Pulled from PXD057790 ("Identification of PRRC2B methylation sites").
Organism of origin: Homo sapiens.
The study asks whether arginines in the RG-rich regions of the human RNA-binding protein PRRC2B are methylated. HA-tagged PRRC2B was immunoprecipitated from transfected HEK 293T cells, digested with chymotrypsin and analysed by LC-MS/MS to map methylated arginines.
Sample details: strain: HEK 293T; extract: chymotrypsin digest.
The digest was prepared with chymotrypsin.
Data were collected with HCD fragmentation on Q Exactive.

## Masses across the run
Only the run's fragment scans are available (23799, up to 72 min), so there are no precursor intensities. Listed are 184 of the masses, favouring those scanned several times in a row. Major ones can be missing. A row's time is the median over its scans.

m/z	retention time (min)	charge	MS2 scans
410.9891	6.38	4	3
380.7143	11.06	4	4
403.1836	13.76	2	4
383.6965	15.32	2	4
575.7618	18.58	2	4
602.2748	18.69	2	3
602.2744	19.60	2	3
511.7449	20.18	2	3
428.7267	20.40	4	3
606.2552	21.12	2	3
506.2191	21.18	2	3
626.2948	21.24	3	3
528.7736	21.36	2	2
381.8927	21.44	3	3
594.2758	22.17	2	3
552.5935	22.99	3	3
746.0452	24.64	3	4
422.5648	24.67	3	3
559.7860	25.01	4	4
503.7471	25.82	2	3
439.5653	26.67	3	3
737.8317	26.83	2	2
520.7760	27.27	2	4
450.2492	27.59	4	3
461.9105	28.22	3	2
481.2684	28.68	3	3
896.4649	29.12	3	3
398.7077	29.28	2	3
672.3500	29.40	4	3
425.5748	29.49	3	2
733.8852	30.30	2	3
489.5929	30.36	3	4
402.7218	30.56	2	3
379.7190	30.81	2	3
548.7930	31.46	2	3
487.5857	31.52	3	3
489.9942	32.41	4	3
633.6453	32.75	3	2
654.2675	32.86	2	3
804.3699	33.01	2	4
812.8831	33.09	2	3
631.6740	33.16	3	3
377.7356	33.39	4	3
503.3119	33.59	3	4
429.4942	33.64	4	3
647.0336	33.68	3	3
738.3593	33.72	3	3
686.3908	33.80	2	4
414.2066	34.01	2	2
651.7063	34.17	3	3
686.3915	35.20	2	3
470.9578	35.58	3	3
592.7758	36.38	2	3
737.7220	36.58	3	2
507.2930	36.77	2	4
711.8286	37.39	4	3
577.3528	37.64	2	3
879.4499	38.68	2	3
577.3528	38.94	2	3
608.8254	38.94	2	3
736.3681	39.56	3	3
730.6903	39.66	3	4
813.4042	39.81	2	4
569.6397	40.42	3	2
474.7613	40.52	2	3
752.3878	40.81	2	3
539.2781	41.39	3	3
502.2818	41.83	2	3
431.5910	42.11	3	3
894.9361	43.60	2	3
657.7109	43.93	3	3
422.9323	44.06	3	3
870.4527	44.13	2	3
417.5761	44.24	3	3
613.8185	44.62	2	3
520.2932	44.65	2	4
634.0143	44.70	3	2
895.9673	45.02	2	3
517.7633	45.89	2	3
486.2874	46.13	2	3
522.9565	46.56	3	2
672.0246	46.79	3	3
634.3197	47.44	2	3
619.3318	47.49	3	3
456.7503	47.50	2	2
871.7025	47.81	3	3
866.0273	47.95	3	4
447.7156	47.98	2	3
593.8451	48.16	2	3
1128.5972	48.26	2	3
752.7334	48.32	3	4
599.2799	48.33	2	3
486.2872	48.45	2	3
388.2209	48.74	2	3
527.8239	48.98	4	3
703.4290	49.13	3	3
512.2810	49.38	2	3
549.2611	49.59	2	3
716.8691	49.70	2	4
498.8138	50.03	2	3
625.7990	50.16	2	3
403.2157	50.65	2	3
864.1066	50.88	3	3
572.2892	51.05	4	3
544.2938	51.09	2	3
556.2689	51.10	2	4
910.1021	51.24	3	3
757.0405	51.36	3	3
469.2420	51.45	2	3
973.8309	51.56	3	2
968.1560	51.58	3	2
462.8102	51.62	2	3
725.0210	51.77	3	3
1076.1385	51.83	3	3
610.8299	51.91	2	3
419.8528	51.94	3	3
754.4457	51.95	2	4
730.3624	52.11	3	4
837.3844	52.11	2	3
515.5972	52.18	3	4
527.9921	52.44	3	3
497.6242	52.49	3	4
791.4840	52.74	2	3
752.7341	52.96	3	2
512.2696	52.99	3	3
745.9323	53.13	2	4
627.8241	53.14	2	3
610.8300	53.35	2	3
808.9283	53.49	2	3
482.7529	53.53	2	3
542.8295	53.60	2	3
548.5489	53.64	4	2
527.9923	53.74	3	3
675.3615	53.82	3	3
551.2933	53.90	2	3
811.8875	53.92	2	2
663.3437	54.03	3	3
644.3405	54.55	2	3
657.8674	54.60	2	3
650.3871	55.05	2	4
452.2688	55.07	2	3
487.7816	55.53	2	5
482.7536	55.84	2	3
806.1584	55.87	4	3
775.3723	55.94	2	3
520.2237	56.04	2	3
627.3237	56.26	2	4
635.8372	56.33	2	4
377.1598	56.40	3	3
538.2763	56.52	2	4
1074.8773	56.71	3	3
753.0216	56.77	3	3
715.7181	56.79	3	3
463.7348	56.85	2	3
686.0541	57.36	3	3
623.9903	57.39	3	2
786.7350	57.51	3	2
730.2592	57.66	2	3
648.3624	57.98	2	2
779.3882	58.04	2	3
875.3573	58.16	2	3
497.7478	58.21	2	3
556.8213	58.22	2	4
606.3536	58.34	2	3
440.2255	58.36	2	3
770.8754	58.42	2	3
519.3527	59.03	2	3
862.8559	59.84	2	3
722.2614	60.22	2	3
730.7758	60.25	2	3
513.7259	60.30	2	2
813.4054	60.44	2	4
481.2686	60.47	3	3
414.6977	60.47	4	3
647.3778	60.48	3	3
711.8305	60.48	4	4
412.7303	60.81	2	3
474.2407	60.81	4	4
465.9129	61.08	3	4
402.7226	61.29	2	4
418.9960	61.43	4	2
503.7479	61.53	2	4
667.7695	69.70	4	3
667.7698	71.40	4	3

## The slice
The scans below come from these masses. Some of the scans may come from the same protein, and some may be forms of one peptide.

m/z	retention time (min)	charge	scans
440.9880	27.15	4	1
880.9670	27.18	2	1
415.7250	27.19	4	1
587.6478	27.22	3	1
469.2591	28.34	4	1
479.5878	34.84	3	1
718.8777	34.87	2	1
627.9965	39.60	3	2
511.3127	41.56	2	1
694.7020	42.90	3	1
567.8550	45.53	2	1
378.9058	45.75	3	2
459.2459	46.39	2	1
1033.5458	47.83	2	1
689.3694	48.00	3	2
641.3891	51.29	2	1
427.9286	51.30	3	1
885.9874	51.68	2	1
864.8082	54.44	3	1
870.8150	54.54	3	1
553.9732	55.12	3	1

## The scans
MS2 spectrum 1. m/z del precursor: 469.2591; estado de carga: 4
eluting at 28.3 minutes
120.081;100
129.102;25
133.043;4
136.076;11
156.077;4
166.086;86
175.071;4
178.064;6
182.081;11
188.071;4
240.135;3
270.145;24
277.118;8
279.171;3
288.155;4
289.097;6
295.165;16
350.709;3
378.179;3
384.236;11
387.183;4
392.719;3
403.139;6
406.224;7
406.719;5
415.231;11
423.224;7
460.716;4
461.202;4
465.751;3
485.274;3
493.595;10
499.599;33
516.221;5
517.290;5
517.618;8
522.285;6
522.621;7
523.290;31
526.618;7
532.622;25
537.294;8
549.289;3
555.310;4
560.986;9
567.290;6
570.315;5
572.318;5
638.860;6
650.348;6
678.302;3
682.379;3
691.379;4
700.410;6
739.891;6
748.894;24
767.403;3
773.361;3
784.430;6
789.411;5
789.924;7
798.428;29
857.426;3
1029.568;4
Best match: LTRSNKETVKHSDVLF, probability 99%
Annotation: 166.086 (y1); 279.171 (y2); 523.290 (y9++); 572.318 (b5); 700.410 (b6); 350.709 (b6++); 415.231 (b7++); 465.751 (b8++); 1029.568 (b9); 691.379 (b12++); 748.894 (b13++); 499.599 (b13+++); 798.428 (b14++); 532.622 (b14+++); 570.315 (b15+++); 406.224 (b7-H2O++); 406.719 (b7-NH3++); 638.860 (b11-H2O++); 682.379 (b12-H2O++); 739.891 (b13-H2O++); 120.081 (imm(F))

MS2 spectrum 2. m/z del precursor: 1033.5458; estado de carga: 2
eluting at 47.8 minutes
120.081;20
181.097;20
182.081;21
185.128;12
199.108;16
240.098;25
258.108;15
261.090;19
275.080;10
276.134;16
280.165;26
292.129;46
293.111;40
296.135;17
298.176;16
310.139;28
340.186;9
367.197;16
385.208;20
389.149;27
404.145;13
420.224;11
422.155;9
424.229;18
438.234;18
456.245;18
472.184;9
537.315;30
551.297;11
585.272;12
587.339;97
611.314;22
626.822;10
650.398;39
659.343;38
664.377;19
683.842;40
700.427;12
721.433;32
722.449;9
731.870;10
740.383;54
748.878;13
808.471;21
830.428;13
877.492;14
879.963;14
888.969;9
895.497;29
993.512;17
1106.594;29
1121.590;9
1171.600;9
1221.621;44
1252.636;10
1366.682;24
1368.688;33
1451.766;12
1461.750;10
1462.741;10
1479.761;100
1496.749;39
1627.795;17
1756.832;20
Best match: SAHKIIASSPEMNLPTVSAL, probability 90%
Annotation: 587.339 (y6); 700.427 (y7); 1171.600 (y11); 296.135 (b3); 424.229 (b4); 537.315 (b5); 650.398 (b6); 721.433 (b7); 808.471 (b8); 895.497 (b9); 1121.590 (b11); 1252.636 (b12); 626.822 (b12++); 1366.682 (b13); 683.842 (b13++); 1479.761 (b14); 740.383 (b14++); 888.969 (b17++); 185.128 (y2-H2O); 877.492 (b9-H2O); 1461.750 (b14-H2O); 1462.741 (b14-NH3); 731.870 (b14-NH3++); 830.428 (b16-H2O++); 879.963 (b17-H2O++); 1451.766 (a14); 181.097 (internal PT-H2O); 199.108 (internal PT); 261.090 (internal EM); 280.165 (internal PTV-H2O); 298.176 (internal PTV); 385.208 (internal PTVS); 456.245 (internal PTVSA); 472.184 (internal PEMN); 585.272 (internal PEMNL)

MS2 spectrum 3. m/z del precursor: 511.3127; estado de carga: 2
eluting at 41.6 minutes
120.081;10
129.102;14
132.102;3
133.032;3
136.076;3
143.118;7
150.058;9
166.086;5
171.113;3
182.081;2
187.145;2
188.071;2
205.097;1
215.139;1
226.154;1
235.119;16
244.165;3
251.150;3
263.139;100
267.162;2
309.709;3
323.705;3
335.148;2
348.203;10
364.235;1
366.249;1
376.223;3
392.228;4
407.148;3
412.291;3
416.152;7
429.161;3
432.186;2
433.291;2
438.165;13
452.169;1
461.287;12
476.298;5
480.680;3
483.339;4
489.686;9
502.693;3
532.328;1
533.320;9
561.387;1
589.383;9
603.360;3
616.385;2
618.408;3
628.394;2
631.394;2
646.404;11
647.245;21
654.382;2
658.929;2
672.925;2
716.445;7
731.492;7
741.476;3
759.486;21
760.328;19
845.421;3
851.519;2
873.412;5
Best match: AVKPHIIPF, probability 90%
Annotation: 166.086 (y1); 263.139 (y2); 376.223 (y3); 851.519 (y7); 171.113 (b2); 533.320 (b5); 267.162 (b5++); 646.404 (b6); 323.705 (b6++); 759.486 (b7); 628.394 (b6-H2O); 741.476 (b7-H2O); 143.118 (a2); 618.408 (a6); 731.492 (a7); 226.154 (internal KP); 235.119 (internal PH); 251.150 (internal HI); 348.203 (internal PHI); 364.235 (internal HII); 461.287 (internal PHII); 476.298 (internal KPHI); 120.081 (imm(F))

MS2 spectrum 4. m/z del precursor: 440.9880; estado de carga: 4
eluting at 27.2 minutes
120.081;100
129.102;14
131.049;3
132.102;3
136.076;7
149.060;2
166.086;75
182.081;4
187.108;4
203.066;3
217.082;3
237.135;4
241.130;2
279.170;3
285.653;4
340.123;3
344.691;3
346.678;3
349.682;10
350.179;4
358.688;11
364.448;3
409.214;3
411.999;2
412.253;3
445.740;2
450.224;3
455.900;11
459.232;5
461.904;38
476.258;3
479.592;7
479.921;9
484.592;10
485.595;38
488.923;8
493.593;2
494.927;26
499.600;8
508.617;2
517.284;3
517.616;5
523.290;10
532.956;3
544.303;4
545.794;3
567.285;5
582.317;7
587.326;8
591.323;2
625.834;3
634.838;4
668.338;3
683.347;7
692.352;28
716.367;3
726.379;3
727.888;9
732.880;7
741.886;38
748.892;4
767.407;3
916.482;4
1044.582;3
Against scan 1, the neutral mass is about 113.08 Da lighter. Shared peaks include that scan's y1, y2 and y9++. Shifted by that mass, divided by the ion's charge: scan 1's b5 to 459.232 (b4 here), b6 to 587.326 (b5 here), b7++ to 358.688 (b6++ here), b8++ to 409.214 (b7++ here), b9 to 916.482 (b8 here).
Best match: TRSNKETVKHSDVLF, probability 99%
Annotation: 166.086 (y1); 279.170 (y2); 523.290 (y9++); 459.232 (b4); 587.326 (b5); 716.367 (b6); 358.688 (b6++); 409.214 (b7++); 916.482 (b8); 1044.582 (b9); 591.323 (b10++); 634.838 (b11++); 692.352 (b12++); 461.904 (b12+++); 741.886 (b13++); 494.927 (b13+++); 241.130 (b2-NH3); 285.653 (b5-NH3++); 349.682 (b6-H2O++); 582.317 (b10-H2O++); 625.834 (b11-H2O++); 683.347 (b12-H2O++); 732.880 (b13-H2O++); 203.066 (internal SD); 340.123 (internal HSD); 120.081 (imm(F))

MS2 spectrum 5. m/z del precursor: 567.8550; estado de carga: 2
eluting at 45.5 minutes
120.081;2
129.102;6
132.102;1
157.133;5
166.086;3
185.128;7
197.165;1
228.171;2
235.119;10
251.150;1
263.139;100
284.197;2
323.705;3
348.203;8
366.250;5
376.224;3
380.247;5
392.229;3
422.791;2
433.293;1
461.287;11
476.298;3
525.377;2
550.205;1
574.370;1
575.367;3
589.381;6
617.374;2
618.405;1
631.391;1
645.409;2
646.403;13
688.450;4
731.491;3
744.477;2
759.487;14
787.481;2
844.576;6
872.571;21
Against scan 3, the neutral mass is about 113.08 Da heavier. The peaks in common include that scan's y1, y2 and y3. Moved by the same mass, divided by the ion's charge: scan 3's b2 to 284.197 (b3 here), b5 to 646.403 (b6 here), b5++ to 323.705 (b6++ here), b6 to 759.487 (b7 here), b6++ to 380.247 (b7++ here).
Best match: LAVKPHIIPF, probability 99%
Annotation: 166.086 (y1); 263.139 (y2); 376.224 (y3); 185.128 (b2); 284.197 (b3); 646.403 (b6); 323.705 (b6++); 759.487 (b7); 380.247 (b7++); 872.571 (b8); 157.133 (a2); 618.405 (a6); 731.491 (a7); 844.576 (a8); 228.171 (internal VK); 235.119 (internal PH); 251.150 (internal HI); 348.203 (internal PHI); 461.287 (internal PHII); 476.298 (internal KPHI); 120.081 (imm(F))

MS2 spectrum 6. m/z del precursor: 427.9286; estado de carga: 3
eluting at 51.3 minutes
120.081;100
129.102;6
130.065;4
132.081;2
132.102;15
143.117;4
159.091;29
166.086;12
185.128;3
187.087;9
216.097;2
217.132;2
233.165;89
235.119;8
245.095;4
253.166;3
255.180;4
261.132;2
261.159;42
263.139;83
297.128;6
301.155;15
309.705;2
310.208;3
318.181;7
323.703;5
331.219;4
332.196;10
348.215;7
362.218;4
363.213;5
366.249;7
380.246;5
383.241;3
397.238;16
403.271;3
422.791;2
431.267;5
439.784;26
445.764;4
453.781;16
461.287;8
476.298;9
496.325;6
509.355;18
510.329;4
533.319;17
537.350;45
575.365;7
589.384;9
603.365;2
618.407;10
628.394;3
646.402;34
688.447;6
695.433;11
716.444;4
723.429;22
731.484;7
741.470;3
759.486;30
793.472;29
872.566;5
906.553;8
Compared with scan 5, the neutral mass is about 147.07 Da heavier. The peaks in common include that scan's y1 and y2. Moved by the same mass, divided by the ion's charge: that scan's b2 to 332.196 (b3 here), b3 to 431.267 (b4 here), b6 to 793.472 (b7 here), b6++ to 397.238 (b7++ here), b7 to 906.553 (b8 here).
Best match: FLAVKPHIIPF, probability 99%
Annotation: 166.086 (y1); 263.139 (y2); 261.159 (b2); 332.196 (b3); 431.267 (b4); 793.472 (b7); 397.238 (b7++); 906.553 (b8); 453.781 (b8++); 510.329 (b9++); 233.165 (a2); 403.271 (a4); 185.128 (internal LA); 235.119 (internal PH); 363.213 (internal KPH); 461.287 (internal PHII); 476.298 (internal KPHI); 120.081 (imm(F))

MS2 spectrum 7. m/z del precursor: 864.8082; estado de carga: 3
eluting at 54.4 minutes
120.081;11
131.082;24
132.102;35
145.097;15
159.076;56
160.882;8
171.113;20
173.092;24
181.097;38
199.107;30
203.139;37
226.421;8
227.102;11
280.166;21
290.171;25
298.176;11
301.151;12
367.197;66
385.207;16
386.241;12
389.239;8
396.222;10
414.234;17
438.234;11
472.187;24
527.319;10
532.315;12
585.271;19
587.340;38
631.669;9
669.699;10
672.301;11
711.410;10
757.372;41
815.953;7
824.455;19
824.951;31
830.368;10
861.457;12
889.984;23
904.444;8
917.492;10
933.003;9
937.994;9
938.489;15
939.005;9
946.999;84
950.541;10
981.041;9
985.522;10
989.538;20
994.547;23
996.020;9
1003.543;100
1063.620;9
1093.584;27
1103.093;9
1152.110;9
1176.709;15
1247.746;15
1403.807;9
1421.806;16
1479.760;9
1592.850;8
Against scan 2, the neutral mass is about 526.33 Da heavier. The peaks in common include that scan's y6. Shifted by that mass: scan 2's b4 to 950.541 (b10 here), b5 to 1063.620 (b11 here), b6 to 1176.709 (b12 here), b7 to 1247.746 (b13 here), b9 to 1421.806 (b15 here).
Best match: TAAGILSAHKIIASSPEMNLPTVSAL, probability 99%
Annotation: 132.102 (y1); 203.139 (y2); 290.171 (y3); 389.239 (y4); 587.340 (y6); 173.092 (b2); 301.151 (b4); 414.234 (b5); 527.319 (b6); 950.541 (b10); 1063.620 (b11); 532.315 (b11++); 1176.709 (b12); 1247.746 (b13); 1421.806 (b15); 711.410 (b15++); 824.455 (b17++); 889.984 (b18++); 946.999 (b19++); 1003.543 (b20++); 396.222 (b5-H2O); 1403.807 (b15-H2O); 937.994 (b19-H2O++); 938.489 (b19-NH3++); 1093.584 (b22-H2O++); 145.097 (a2); 386.241 (a5); 131.082 (internal SA-CO); 159.076 (internal SA); 171.113 (internal GI); 181.097 (internal PT-H2O); 199.107 (internal PT); 227.102 (internal PE); 280.166 (internal PTV-H2O); 298.176 (internal PTV); 385.207 (internal PTVS); 472.187 (internal PEMN); 585.271 (internal PEMNL); 824.951 (b17++ M+1)

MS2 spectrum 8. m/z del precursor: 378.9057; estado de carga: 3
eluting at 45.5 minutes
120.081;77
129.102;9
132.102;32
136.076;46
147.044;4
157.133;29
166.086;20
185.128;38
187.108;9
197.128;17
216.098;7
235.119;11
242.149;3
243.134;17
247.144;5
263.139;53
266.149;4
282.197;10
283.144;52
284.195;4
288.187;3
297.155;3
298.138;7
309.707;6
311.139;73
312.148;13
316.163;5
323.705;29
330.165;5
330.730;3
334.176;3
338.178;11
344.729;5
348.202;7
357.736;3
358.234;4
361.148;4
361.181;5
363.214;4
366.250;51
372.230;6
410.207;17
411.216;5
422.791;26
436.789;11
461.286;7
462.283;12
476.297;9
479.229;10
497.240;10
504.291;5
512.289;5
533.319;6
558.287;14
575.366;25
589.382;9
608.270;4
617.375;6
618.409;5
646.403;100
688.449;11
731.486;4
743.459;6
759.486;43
The same neutral mass as scan 5, at another charge and at about the same time. Shared peaks include that scan's b2, b3, b6, b6++, b7, y1 and y2.
Best match: LAVKPHIIPF, probability 55%; alternatively PHKVAIIIPF, probability 40%
The fragments do not clearly separate these candidates.
Annotation (top candidate): 166.086 (y1); 263.139 (y2); 185.128 (b2); 284.195 (b3); 646.403 (b6); 323.705 (b6++); 759.486 (b7); 436.789 (b8++); 157.133 (a2); 618.409 (a6); 348.202 (internal PHI); 363.214 (internal KPH); 461.286 (internal PHII); 462.283 (internal VKPH); 476.297 (internal KPHI); 120.081 (imm(F))

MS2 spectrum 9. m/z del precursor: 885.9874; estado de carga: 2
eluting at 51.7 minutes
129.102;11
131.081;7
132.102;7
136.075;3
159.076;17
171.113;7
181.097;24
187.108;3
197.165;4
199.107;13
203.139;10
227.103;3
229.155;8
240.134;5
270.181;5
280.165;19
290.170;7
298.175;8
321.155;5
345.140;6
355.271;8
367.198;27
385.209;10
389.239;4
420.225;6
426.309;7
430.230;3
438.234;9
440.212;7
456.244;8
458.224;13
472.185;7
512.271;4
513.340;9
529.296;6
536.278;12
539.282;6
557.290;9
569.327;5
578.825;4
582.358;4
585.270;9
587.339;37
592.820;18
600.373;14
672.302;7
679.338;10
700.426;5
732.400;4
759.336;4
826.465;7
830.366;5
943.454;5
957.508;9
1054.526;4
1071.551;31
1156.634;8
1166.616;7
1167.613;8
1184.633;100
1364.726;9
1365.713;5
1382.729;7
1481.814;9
Against scan 2, the neutral mass is about 295.12 Da lighter. Shared peaks include that scan's y6 and y7. Moved by the same mass: that scan's b7 to 426.309 (b4 here), b9 to 600.373 (b6 here), b11 to 826.465 (b8 here), b12 to 957.508 (b9 here), b13 to 1071.551 (b10 here).
Best match: KIIASSPEMNLPTVSAL, probability 99%
Annotation: 132.102 (y1); 203.139 (y2); 290.170 (y3); 389.239 (y4); 587.339 (y6); 700.426 (y7); 355.271 (b3); 426.309 (b4); 513.340 (b5); 600.373 (b6); 826.465 (b8); 957.508 (b9); 1071.551 (b10); 536.278 (b10++); 1184.633 (b11); 592.820 (b11++); 1382.729 (b13); 1481.814 (b14); 569.327 (y6-H2O); 582.358 (b6-H2O); 1054.526 (b10-NH3); 1166.616 (b11-H2O); 1167.613 (b11-NH3); 1364.726 (b13-H2O); 1365.713 (b13-NH3); 732.400 (b14-H2O++); 1156.634 (a11); 131.081 (internal AS-CO); 159.076 (internal AS); 171.113 (internal PT-CO); 181.097 (internal PT-H2O); 187.108 (internal VS); 199.107 (internal PT); 227.103 (internal PE); 280.165 (internal PTV-H2O); 298.175 (internal PTV); 385.209 (internal PTVS); 456.244 (internal PTVSA); 472.185 (internal PEMN); 585.270 (internal PEMNL)

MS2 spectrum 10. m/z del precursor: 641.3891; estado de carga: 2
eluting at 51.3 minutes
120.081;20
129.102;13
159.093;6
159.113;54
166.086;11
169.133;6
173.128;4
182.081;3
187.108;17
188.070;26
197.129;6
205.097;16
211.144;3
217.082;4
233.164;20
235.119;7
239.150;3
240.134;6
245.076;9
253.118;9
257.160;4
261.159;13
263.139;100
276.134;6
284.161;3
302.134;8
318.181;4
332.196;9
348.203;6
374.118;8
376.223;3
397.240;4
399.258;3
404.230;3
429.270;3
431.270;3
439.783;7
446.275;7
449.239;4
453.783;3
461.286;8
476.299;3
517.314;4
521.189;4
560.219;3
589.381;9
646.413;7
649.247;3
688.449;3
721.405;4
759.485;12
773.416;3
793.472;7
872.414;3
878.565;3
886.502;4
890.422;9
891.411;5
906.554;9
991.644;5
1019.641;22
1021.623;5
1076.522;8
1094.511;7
Same neutral mass as scan 6, in a different charge state and at about the same time. Shared peaks include scan 6's b3, b4, b7, b7++, b8, b8++, y1 and y2.
Best match: FLAVKPHIIPF, probability 99%
Annotation: 166.086 (y1); 263.139 (y2); 376.223 (y3); 1021.623 (y9); 261.159 (b2); 332.196 (b3); 431.270 (b4); 793.472 (b7); 397.240 (b7++); 906.554 (b8); 453.783 (b8++); 1019.641 (b9); 233.164 (a2); 878.565 (a8); 991.644 (a9); 348.203 (internal PHI); 461.286 (internal PHII); 476.299 (internal KPHI); 120.081 (imm(F))
Another precursor seems to contribute: SVDEEFQKLW (2+), giving 187.108 (b2); 205.097 (y1); 302.134 (b3); 318.181 (y2); 446.275 (y3); 560.219 (b5); 721.405 (y5); 1076.522 (b9); 1094.511 (y8)

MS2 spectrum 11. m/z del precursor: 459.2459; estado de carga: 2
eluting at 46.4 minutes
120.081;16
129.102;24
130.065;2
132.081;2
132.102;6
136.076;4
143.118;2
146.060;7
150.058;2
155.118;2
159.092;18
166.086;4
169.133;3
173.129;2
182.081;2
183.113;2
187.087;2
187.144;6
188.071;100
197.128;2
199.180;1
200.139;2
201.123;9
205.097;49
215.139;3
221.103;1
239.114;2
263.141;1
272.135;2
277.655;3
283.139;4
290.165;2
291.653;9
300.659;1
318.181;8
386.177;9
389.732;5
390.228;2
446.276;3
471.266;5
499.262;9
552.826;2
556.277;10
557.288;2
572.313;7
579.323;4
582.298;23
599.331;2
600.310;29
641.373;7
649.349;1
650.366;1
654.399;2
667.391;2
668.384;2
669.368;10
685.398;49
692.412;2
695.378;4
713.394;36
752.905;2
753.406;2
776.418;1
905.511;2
Best match: RDNLTLW, probability 90%
Annotation: 205.097 (y1); 318.181 (y2); 272.135 (b2); 386.177 (b3); 499.262 (b4); 600.310 (b5); 300.659 (b5++); 713.394 (b6); 187.087 (y1-H2O); 582.298 (b5-H2O); 291.653 (b5-H2O++); 695.378 (b6-H2O); 471.266 (a4); 572.313 (a5); 685.398 (a6); 159.092 (imm(W))

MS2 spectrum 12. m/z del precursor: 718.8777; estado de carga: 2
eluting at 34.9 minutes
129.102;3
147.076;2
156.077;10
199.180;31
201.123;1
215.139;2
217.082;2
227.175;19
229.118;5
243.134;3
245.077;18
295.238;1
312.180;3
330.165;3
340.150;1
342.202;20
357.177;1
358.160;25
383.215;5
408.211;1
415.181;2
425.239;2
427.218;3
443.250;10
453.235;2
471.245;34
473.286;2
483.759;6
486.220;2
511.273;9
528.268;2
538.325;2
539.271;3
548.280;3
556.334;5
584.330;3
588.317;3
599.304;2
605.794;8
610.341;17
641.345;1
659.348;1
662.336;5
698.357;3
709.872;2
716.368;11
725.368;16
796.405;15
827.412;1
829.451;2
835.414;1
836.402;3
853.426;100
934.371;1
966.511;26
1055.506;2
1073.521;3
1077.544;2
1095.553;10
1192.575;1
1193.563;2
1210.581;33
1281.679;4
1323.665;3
Best match: ILDEIGADVQARH, probability 99%
Annotation: 156.077 (y1); 312.180 (y2); 383.215 (y3); 511.273 (y4); 610.341 (y5); 725.368 (y6); 796.405 (y7); 853.426 (y8); 427.218 (y8++); 966.511 (y9); 483.759 (y9++); 1095.553 (y10); 548.280 (y10++); 1210.581 (y11); 605.794 (y11++); 1323.665 (y12); 662.336 (y12++); 227.175 (b2); 342.202 (b3); 471.245 (b4); 584.330 (b5); 641.345 (b6); 827.412 (b8); 1281.679 (b12); 835.414 (y8-H2O); 836.402 (y8-NH3); 1077.544 (y10-H2O); 539.271 (y10-H2O++); 1192.575 (y11-H2O); 1193.563 (y11-NH3); 453.235 (b4-H2O); 199.180 (a2); 443.250 (a4); 556.334 (a5); 709.872 (precursor-H2O++); 201.123 (internal LD-CO); 215.139 (internal EI-CO); 217.082 (internal DE-CO); 229.118 (internal LD); 243.134 (internal EI); 245.077 (internal DE); 340.150 (internal LDE-H2O); 357.177 (internal IGAD); 358.160 (internal LDE); 415.181 (internal DEIG)

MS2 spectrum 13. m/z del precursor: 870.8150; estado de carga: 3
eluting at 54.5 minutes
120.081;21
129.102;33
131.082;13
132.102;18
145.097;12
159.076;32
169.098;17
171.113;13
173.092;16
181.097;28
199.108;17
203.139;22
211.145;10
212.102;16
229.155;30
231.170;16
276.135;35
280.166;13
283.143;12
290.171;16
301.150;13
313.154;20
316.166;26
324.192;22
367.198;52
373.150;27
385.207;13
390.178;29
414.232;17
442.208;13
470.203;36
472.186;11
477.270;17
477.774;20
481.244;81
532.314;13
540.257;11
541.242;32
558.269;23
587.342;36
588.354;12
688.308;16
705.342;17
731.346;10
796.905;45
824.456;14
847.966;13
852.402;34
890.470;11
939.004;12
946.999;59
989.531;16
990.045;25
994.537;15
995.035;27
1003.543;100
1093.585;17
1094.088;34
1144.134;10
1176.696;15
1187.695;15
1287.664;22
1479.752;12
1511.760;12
Best match: TAAGILSAHKIIASSPEM[+15.9949]NLPTVSAL as its M+2 isotope, probability 85%
Annotation: 132.102 (y1); 203.139 (y2); 290.171 (y3); 587.342 (y6); 173.092 (b2); 301.150 (b4); 414.232 (b5); 532.314 (b11++); 1176.696 (b12); 824.456 (b17++); 989.531 (y19-NH3++); 283.143 (b4-H2O); 145.097 (a2)

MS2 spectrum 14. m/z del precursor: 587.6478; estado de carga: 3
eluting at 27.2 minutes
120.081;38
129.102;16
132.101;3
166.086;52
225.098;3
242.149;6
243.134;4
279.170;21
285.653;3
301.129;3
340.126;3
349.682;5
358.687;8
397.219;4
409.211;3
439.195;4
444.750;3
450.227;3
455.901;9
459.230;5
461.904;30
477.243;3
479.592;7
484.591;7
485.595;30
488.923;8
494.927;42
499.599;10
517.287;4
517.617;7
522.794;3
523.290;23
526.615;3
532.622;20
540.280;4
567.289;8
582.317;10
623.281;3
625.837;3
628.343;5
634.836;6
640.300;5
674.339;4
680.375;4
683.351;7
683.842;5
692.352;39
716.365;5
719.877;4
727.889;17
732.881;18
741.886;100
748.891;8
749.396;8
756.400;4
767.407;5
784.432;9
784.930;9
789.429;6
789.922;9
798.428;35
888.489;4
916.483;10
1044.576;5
The same neutral mass as scan 4, in a different charge state and at about the same time. Shared peaks include that scan's b8, b9, b11++, b12++, b13++, y1, y2 and y9++.
Best match: TRSNKETVKHSDVLF, probability 99%
Annotation: 166.086 (y1); 279.170 (y2); 523.290 (y9++); 459.230 (b4); 716.365 (b6); 358.687 (b6++); 409.211 (b7++); 916.483 (b8); 1044.576 (b9); 522.794 (b9++); 634.836 (b11++); 692.352 (b12++); 741.886 (b13++); 798.428 (b14++); 285.653 (b5-NH3++); 349.682 (b6-H2O++); 582.317 (b10-H2O++); 625.837 (b11-H2O++); 683.351 (b12-H2O++); 683.842 (b12-NH3++); 732.881 (b13-H2O++); 789.429 (b14-H2O++); 789.922 (b14-NH3++); 888.489 (a8); 225.098 (internal HS); 340.126 (internal HSD); 439.195 (internal HSDV); 120.081 (imm(F))

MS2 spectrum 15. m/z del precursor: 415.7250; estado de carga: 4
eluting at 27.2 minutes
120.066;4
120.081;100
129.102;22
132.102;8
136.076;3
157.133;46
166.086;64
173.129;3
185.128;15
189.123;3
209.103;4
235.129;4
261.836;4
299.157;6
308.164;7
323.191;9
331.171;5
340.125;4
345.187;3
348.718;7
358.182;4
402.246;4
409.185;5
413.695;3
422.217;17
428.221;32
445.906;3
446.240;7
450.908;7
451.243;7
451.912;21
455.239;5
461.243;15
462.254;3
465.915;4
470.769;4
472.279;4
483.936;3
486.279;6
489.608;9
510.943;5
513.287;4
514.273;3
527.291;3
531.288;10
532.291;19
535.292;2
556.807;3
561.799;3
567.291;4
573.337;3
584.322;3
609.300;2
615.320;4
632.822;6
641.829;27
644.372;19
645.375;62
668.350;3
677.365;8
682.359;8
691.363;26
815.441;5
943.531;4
Relative to scan 14, this peptide measures about 101.05 Da lighter. Shared peaks include scan 14's y1. Moved by the same mass, divided by the ion's charge: scan 14's b4 to 358.182 (b3 here), b6 to 615.320 (b5 here), b6++ to 308.164 (b5++ here), b8 to 815.441 (b7 here), b9 to 943.531 (b8 here).
Best match: RSNKETVKHSDVLF, probability 99%
Annotation: 166.086 (y1); 358.182 (b3); 486.279 (b4); 615.320 (b5); 308.164 (b5++); 815.441 (b7); 943.531 (b8); 641.829 (b11++); 428.221 (b11+++); 691.363 (b12++); 461.243 (b12+++); 235.129 (b4-NH3++); 299.157 (b5-H2O++); 532.291 (b9-NH3++); 632.822 (b11-H2O++); 682.359 (b12-H2O++); 340.125 (internal HSD); 120.081 (imm(F))

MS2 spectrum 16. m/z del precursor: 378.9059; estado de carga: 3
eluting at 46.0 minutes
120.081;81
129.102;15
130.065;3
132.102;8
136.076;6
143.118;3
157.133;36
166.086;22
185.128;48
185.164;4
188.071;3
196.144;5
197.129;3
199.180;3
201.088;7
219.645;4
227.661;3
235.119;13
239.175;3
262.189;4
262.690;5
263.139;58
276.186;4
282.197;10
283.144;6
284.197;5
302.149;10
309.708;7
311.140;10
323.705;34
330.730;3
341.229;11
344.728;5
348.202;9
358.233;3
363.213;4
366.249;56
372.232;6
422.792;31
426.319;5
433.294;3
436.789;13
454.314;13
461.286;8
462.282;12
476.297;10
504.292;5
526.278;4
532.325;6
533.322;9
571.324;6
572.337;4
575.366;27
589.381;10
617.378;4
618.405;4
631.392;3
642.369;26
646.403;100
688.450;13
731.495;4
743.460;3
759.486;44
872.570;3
Best match: PHKVAIIIPF, probability 55%; alternatively LAVKPHIIPF, probability 35%
The fragments do not clearly separate these candidates.
Annotation (top candidate): 166.086 (y1); 263.139 (y2); 235.119 (b2); 363.213 (b3); 462.282 (b4); 533.322 (b5); 646.403 (b6); 323.705 (b6++); 759.486 (b7); 872.570 (b8); 436.789 (b8++); 618.405 (a6); 731.495 (a7); 157.133 (internal AI-CO); 185.128 (internal AI); 284.197 (internal VAI); 120.081 (imm(F))

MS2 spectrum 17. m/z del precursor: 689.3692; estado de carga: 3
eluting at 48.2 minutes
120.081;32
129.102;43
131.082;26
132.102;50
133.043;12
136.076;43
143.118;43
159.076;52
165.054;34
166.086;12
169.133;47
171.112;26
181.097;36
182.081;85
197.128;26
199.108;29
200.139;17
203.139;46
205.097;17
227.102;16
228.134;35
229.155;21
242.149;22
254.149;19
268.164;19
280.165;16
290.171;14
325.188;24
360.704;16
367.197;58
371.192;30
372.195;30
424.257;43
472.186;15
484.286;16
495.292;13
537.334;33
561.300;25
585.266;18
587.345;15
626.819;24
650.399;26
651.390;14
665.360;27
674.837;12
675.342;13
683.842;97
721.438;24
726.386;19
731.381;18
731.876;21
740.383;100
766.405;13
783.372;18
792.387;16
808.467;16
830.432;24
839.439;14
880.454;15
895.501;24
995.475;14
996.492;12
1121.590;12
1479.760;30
Same neutral mass as scan 2, in a different charge state and at about the same time. Shared peaks include that scan's b8, b9, b11, b12++, b13++, b14, b14++ and y6.
Best match: SAHKIIASSPEMNLPTVSAL, probability 99%
Annotation: 132.102 (y1); 203.139 (y2); 290.171 (y3); 587.345 (y6); 159.076 (b2); 650.399 (b6); 721.438 (b7); 808.467 (b8); 895.501 (b9); 1121.590 (b11); 561.300 (b11++); 626.819 (b12++); 683.842 (b13++); 1479.760 (b14); 740.383 (b14++); 839.439 (b16++); 674.837 (b13-H2O++); 731.381 (b14-H2O++); 731.876 (b14-NH3++); 830.432 (b16-H2O++); 880.454 (b17-NH3++); 131.082 (a2); 325.188 (internal NLP); 472.186 (internal PEMN); 585.266 (internal PEMNL); 675.342 (b13-H2O++ M+1)

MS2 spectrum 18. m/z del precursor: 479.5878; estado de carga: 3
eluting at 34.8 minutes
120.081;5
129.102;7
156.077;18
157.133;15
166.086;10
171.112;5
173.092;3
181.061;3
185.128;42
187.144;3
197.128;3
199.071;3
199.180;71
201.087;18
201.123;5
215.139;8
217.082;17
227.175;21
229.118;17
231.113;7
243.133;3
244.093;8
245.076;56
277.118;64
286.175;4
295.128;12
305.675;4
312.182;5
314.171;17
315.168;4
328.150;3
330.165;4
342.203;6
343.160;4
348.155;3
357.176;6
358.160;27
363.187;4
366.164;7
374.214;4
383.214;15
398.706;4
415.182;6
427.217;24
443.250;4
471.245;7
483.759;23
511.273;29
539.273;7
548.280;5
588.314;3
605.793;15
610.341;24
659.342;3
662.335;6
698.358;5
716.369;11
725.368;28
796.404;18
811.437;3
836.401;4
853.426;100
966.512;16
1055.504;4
The same neutral mass as scan 12, at another charge and at about the same time. Recurring here: scan 12's y7, y8, y8++, y9, y9++, y10++, y11++ and y12++.
Best match: ILDEIGADVQARH, probability 99%
Annotation: 156.077 (y1); 383.214 (y3); 511.273 (y4); 610.341 (y5); 305.675 (y5++); 725.368 (y6); 363.187 (y6++); 796.404 (y7); 398.706 (y7++); 853.426 (y8); 427.217 (y8++); 966.512 (y9); 483.759 (y9++); 548.280 (y10++); 605.793 (y11++); 662.335 (y12++); 227.175 (b2); 342.203 (b3); 471.245 (b4); 836.401 (y8-NH3); 539.273 (y10-H2O++); 199.180 (a2); 443.250 (a4); 171.112 (internal IG); 201.123 (internal LD-CO); 215.139 (internal EI-CO); 217.082 (internal DE-CO); 229.118 (internal LD); 243.133 (internal EI); 244.093 (internal GAD); 245.076 (internal DE); 343.160 (internal DVQ); 357.176 (internal IGAD); 358.160 (internal LDE); 415.182 (internal DEIG)

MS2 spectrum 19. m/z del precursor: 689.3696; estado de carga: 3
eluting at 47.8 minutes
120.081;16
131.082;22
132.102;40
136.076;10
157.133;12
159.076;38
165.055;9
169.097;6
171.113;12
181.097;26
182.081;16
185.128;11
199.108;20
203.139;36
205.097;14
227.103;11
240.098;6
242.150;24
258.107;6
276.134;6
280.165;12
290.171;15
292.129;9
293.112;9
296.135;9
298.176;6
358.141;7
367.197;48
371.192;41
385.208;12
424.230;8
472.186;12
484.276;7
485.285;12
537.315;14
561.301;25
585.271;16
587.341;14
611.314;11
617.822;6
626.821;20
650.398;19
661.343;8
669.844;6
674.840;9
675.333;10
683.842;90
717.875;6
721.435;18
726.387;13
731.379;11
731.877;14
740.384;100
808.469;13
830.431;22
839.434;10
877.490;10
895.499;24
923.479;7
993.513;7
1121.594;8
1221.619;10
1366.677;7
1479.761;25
The same precursor as scan 17 and at about the same time. The peaks in common include that scan's b13++, b14, b14++, b16++, y1, y2, y3 and y6.
Best match: SAHKIIASSPEMNLPTVSAL, probability 99%
Annotation: 132.102 (y1); 203.139 (y2); 290.171 (y3); 587.341 (y6); 159.076 (b2); 296.135 (b3); 424.230 (b4); 537.315 (b5); 650.398 (b6); 721.435 (b7); 808.469 (b8); 895.499 (b9); 1121.594 (b11); 561.301 (b11++); 626.821 (b12++); 1366.677 (b13); 683.842 (b13++); 1479.761 (b14); 740.384 (b14++); 839.434 (b16++); 185.128 (y2-H2O); 877.490 (b9-H2O); 617.822 (b12-H2O++); 674.840 (b13-H2O++); 675.333 (b13-NH3++); 731.379 (b14-H2O++); 731.877 (b14-NH3++); 830.431 (b16-H2O++); 923.479 (b18-H2O++); 131.082 (a2); 171.113 (internal PT-CO); 181.097 (internal PT-H2O); 199.108 (internal PT); 227.103 (internal PE); 280.165 (internal PTV-H2O); 298.176 (internal PTV); 358.141 (internal PEM); 385.208 (internal PTVS); 472.186 (internal PEMN); 585.271 (internal PEMNL)

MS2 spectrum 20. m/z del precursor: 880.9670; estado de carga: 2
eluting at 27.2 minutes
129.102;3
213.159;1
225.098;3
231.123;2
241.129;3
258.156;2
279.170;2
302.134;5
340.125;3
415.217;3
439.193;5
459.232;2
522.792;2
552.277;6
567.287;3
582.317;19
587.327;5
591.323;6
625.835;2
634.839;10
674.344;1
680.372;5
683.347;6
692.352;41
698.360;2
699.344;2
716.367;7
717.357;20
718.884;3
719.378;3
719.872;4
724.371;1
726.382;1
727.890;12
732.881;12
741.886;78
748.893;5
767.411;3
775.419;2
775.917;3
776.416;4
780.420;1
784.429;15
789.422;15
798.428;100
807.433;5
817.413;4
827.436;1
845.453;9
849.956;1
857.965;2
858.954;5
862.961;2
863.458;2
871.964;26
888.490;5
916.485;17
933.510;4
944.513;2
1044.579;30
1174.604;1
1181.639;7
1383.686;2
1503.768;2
Same neutral mass as scan 14, at another charge and at about the same time. The peaks in common include that scan's b8, b9, b9++, b11++, b12++, b13++, b14++ and y2.
Best match: TRSNKETVKHSDVLF, probability 99%
Annotation: 279.170 (y2); 717.357 (y6); 845.453 (y7); 944.513 (y8); 1174.604 (y10); 1503.768 (y13); 258.156 (b2); 459.232 (b4); 587.327 (b5); 716.367 (b6); 817.413 (b7); 916.485 (b8); 1044.579 (b9); 522.792 (b9++); 1181.639 (b10); 591.323 (b10++); 634.839 (b11++); 1383.686 (b12); 692.352 (b12++); 741.886 (b13++); 798.428 (b14++); 827.436 (y7-H2O); 241.129 (b2-NH3); 698.360 (b6-H2O); 699.344 (b6-NH3); 582.317 (b10-H2O++); 625.835 (b11-H2O++); 683.347 (b12-H2O++); 732.881 (b13-H2O++); 789.422 (b14-H2O++); 888.490 (a8); 871.964 (precursor-H2O++); 213.159 (internal VL); 225.098 (internal HS); 302.134 (internal SDV); 340.125 (internal HSD); 415.217 (internal SDVL); 439.193 (internal HSDV)

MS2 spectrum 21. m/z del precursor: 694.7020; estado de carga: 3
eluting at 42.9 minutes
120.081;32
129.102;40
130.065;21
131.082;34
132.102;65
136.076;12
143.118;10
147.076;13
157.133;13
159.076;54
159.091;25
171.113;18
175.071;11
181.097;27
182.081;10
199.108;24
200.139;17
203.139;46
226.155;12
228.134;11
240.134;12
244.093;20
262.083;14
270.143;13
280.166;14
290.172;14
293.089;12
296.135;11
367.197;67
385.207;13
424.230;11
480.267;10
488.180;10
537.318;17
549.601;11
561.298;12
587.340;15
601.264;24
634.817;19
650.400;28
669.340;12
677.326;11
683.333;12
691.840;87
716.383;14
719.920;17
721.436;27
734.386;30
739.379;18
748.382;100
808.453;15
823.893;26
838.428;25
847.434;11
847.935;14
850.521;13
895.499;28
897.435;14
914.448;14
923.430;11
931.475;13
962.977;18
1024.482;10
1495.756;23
Relative to scan 19, the neutral mass is about 16.00 Da heavier. Recurring here: scan 19's b6, b7, b9, b11++, y1, y2, y3 and y6. Moved by the same mass, divided by the ion's charge: that scan's b12++ to 634.817, b13++ to 691.840, b14 to 1495.756, b14++ to 748.382, b16++ to 847.434.
Best match: SAHKIIASSPEM[+15.9949]NLPTVSAL, probability 99%
Annotation: 132.102 (y1); 203.139 (y2); 290.172 (y3); 587.340 (y6); 159.076 (b2); 296.135 (b3); 424.230 (b4); 537.318 (b5); 650.400 (b6); 721.436 (b7); 895.499 (b9); 561.298 (b11++); 634.817 (b12++); 691.840 (b13++); 1495.756 (b14); 748.382 (b14++); 847.434 (b16++); 683.333 (b13-NH3++); 739.379 (b14-H2O++); 838.428 (b16-H2O++); 931.475 (b18-H2O++); 131.082 (a2); 147.076 (internal SS-CO); 171.113 (internal PT-CO); 175.071 (internal SS); 181.097 (internal PT-H2O); 199.108 (internal PT); 200.139 (internal NL-CO); 228.134 (internal NL); 262.083 (internal M[+15.9949]N); 385.207 (internal PTVS); 488.180 (internal PEM[+15.9949]N); 601.264 (internal PEM[+15.9949]NL); 847.935 (b16++ M+1)

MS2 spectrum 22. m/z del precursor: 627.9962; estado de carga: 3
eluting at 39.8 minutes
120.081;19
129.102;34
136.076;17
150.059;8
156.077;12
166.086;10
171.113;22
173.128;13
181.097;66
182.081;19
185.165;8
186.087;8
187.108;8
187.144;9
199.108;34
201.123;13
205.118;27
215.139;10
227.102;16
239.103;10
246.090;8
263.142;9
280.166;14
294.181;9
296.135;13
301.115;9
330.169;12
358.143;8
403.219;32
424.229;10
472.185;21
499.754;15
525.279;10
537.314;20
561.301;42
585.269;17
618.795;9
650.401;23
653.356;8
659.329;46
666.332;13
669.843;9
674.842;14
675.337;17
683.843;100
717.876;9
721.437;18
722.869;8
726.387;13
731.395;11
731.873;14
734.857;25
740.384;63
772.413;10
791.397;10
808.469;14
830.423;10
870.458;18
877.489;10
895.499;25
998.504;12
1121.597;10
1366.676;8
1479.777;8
Against scan 2, this peptide measures about 184.11 Da lighter. Recurring here: that scan's b6, b7, b8, b9, b11, b13, b13++ and b14++. Moved by the same mass: scan 2's y6 to 403.219 (y4 here).
Best match: SAHKIIASSPEMNLPTVS, probability 99%
Annotation: 205.118 (y2); 403.219 (y4); 296.135 (b3); 424.229 (b4); 537.314 (b5); 650.401 (b6); 721.437 (b7); 808.469 (b8); 895.499 (b9); 1121.597 (b11); 561.301 (b11++); 1366.676 (b13); 683.843 (b13++); 740.384 (b14++); 187.108 (y2-H2O); 877.489 (b9-H2O); 674.842 (b13-H2O++); 731.873 (b14-NH3++); 830.423 (b16-H2O++); 171.113 (internal PT-CO); 173.128 (internal TV-CO); 181.097 (internal PT-H2O); 199.108 (internal PT); 201.123 (internal TV); 227.102 (internal PE); 246.090 (internal MN); 358.143 (internal PEM); 472.185 (internal PEMN); 585.269 (internal PEMNL)

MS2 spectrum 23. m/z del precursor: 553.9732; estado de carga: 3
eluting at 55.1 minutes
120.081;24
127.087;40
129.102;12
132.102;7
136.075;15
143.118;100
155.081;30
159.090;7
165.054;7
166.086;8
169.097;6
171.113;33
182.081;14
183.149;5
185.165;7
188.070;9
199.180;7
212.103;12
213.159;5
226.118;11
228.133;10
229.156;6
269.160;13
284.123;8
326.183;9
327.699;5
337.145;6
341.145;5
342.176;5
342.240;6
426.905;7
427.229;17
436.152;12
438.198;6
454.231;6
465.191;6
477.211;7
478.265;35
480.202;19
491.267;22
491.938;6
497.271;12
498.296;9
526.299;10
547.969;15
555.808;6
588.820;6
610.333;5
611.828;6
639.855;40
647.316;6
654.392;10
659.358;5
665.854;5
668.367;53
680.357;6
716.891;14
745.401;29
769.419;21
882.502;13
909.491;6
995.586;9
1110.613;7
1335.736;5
Best match: GIGPGPADLIDKVTGHL, probability 99%
Annotation: 132.102 (y1); 269.160 (y2); 326.183 (y3); 427.229 (y4); 526.299 (y5); 654.392 (y6); 327.699 (y6++); 769.419 (y7); 882.502 (y8); 995.586 (y9); 498.296 (y9++); 1110.613 (y10); 555.808 (y10++); 639.855 (y12++); 1335.736 (y13); 668.367 (y13++); 716.891 (y14++); 478.265 (y14+++); 745.401 (y15++); 497.271 (y15+++); 171.113 (b2); 228.133 (b3); 647.316 (b8-H2O); 659.358 (b14-NH3++); 143.118 (a2); 547.969 (precursor-H2O+++); 127.087 (internal GP-CO); 155.081 (internal GP); 169.097 (internal PA); 212.103 (internal GPG); 226.118 (internal GPA); 284.123 (internal PAD); 341.145 (internal GPAD); 438.198 (internal PGPAD)

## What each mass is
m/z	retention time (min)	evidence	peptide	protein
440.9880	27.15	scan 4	TRSNKETVKHSDVLF	PYCR2
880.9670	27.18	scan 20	TRSNKETVKHSDVLF	PYCR2
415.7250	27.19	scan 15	RSNKETVKHSDVLF	PYCR2
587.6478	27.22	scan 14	TRSNKETVKHSDVLF	PYCR2
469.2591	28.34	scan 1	LTRSNKETVKHSDVLF	PYCR2
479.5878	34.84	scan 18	ILDEIGADVQARH	PYCR2
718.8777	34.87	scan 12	ILDEIGADVQARH	PYCR2
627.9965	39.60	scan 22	SAHKIIASSPEMNLPTVS	PYCR2
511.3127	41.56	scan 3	AVKPHIIPF	PYCR2 (or a close relative)
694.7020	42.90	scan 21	SAHKIIASSPEM[+15.9949]NLPTVSAL	PYCR2
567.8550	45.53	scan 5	LAVKPHIIPF	PYCR2 (or a close relative)
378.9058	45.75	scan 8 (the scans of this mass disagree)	LAVKPHIIPF (uncertain)	PYCR2 (or a close relative), if the peptide is right
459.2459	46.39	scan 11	RDNLTLW	YWHAB (or a close relative)
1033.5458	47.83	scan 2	SAHKIIASSPEMNLPTVSAL	PYCR2
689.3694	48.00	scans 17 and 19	SAHKIIASSPEMNLPTVSAL	PYCR2
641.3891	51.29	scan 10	FLAVKPHIIPF	PYCR2 (or a close relative)
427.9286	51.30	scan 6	FLAVKPHIIPF	PYCR2 (or a close relative)
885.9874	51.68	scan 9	KIIASSPEMNLPTVSAL	PYCR2
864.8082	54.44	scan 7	TAAGILSAHKIIASSPEMNLPTVSAL	PYCR2
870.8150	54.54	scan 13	TAAGILSAHKIIASSPEM[+15.9949]NLPTVSAL as its M+2 isotope	PYCR2
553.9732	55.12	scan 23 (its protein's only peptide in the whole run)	GIGPGPADLIDKVTGHL	PTRH2 (rests on one peptide)

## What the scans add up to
- Scans 1, 2, 3, 4, 5, 6, 7, 9, 10, 12, 13, 14, 15, 17, 18, 19, 20, 21 and 22: 11 peptides of Pyrroline-5-carboxylate reductase 2 (PYCR2, Q96C36). These scans cover residues 20-45 and 52-90 of its 320 residues. 3 of the peptides could also come from a close relative. Scan 8 may belong here too.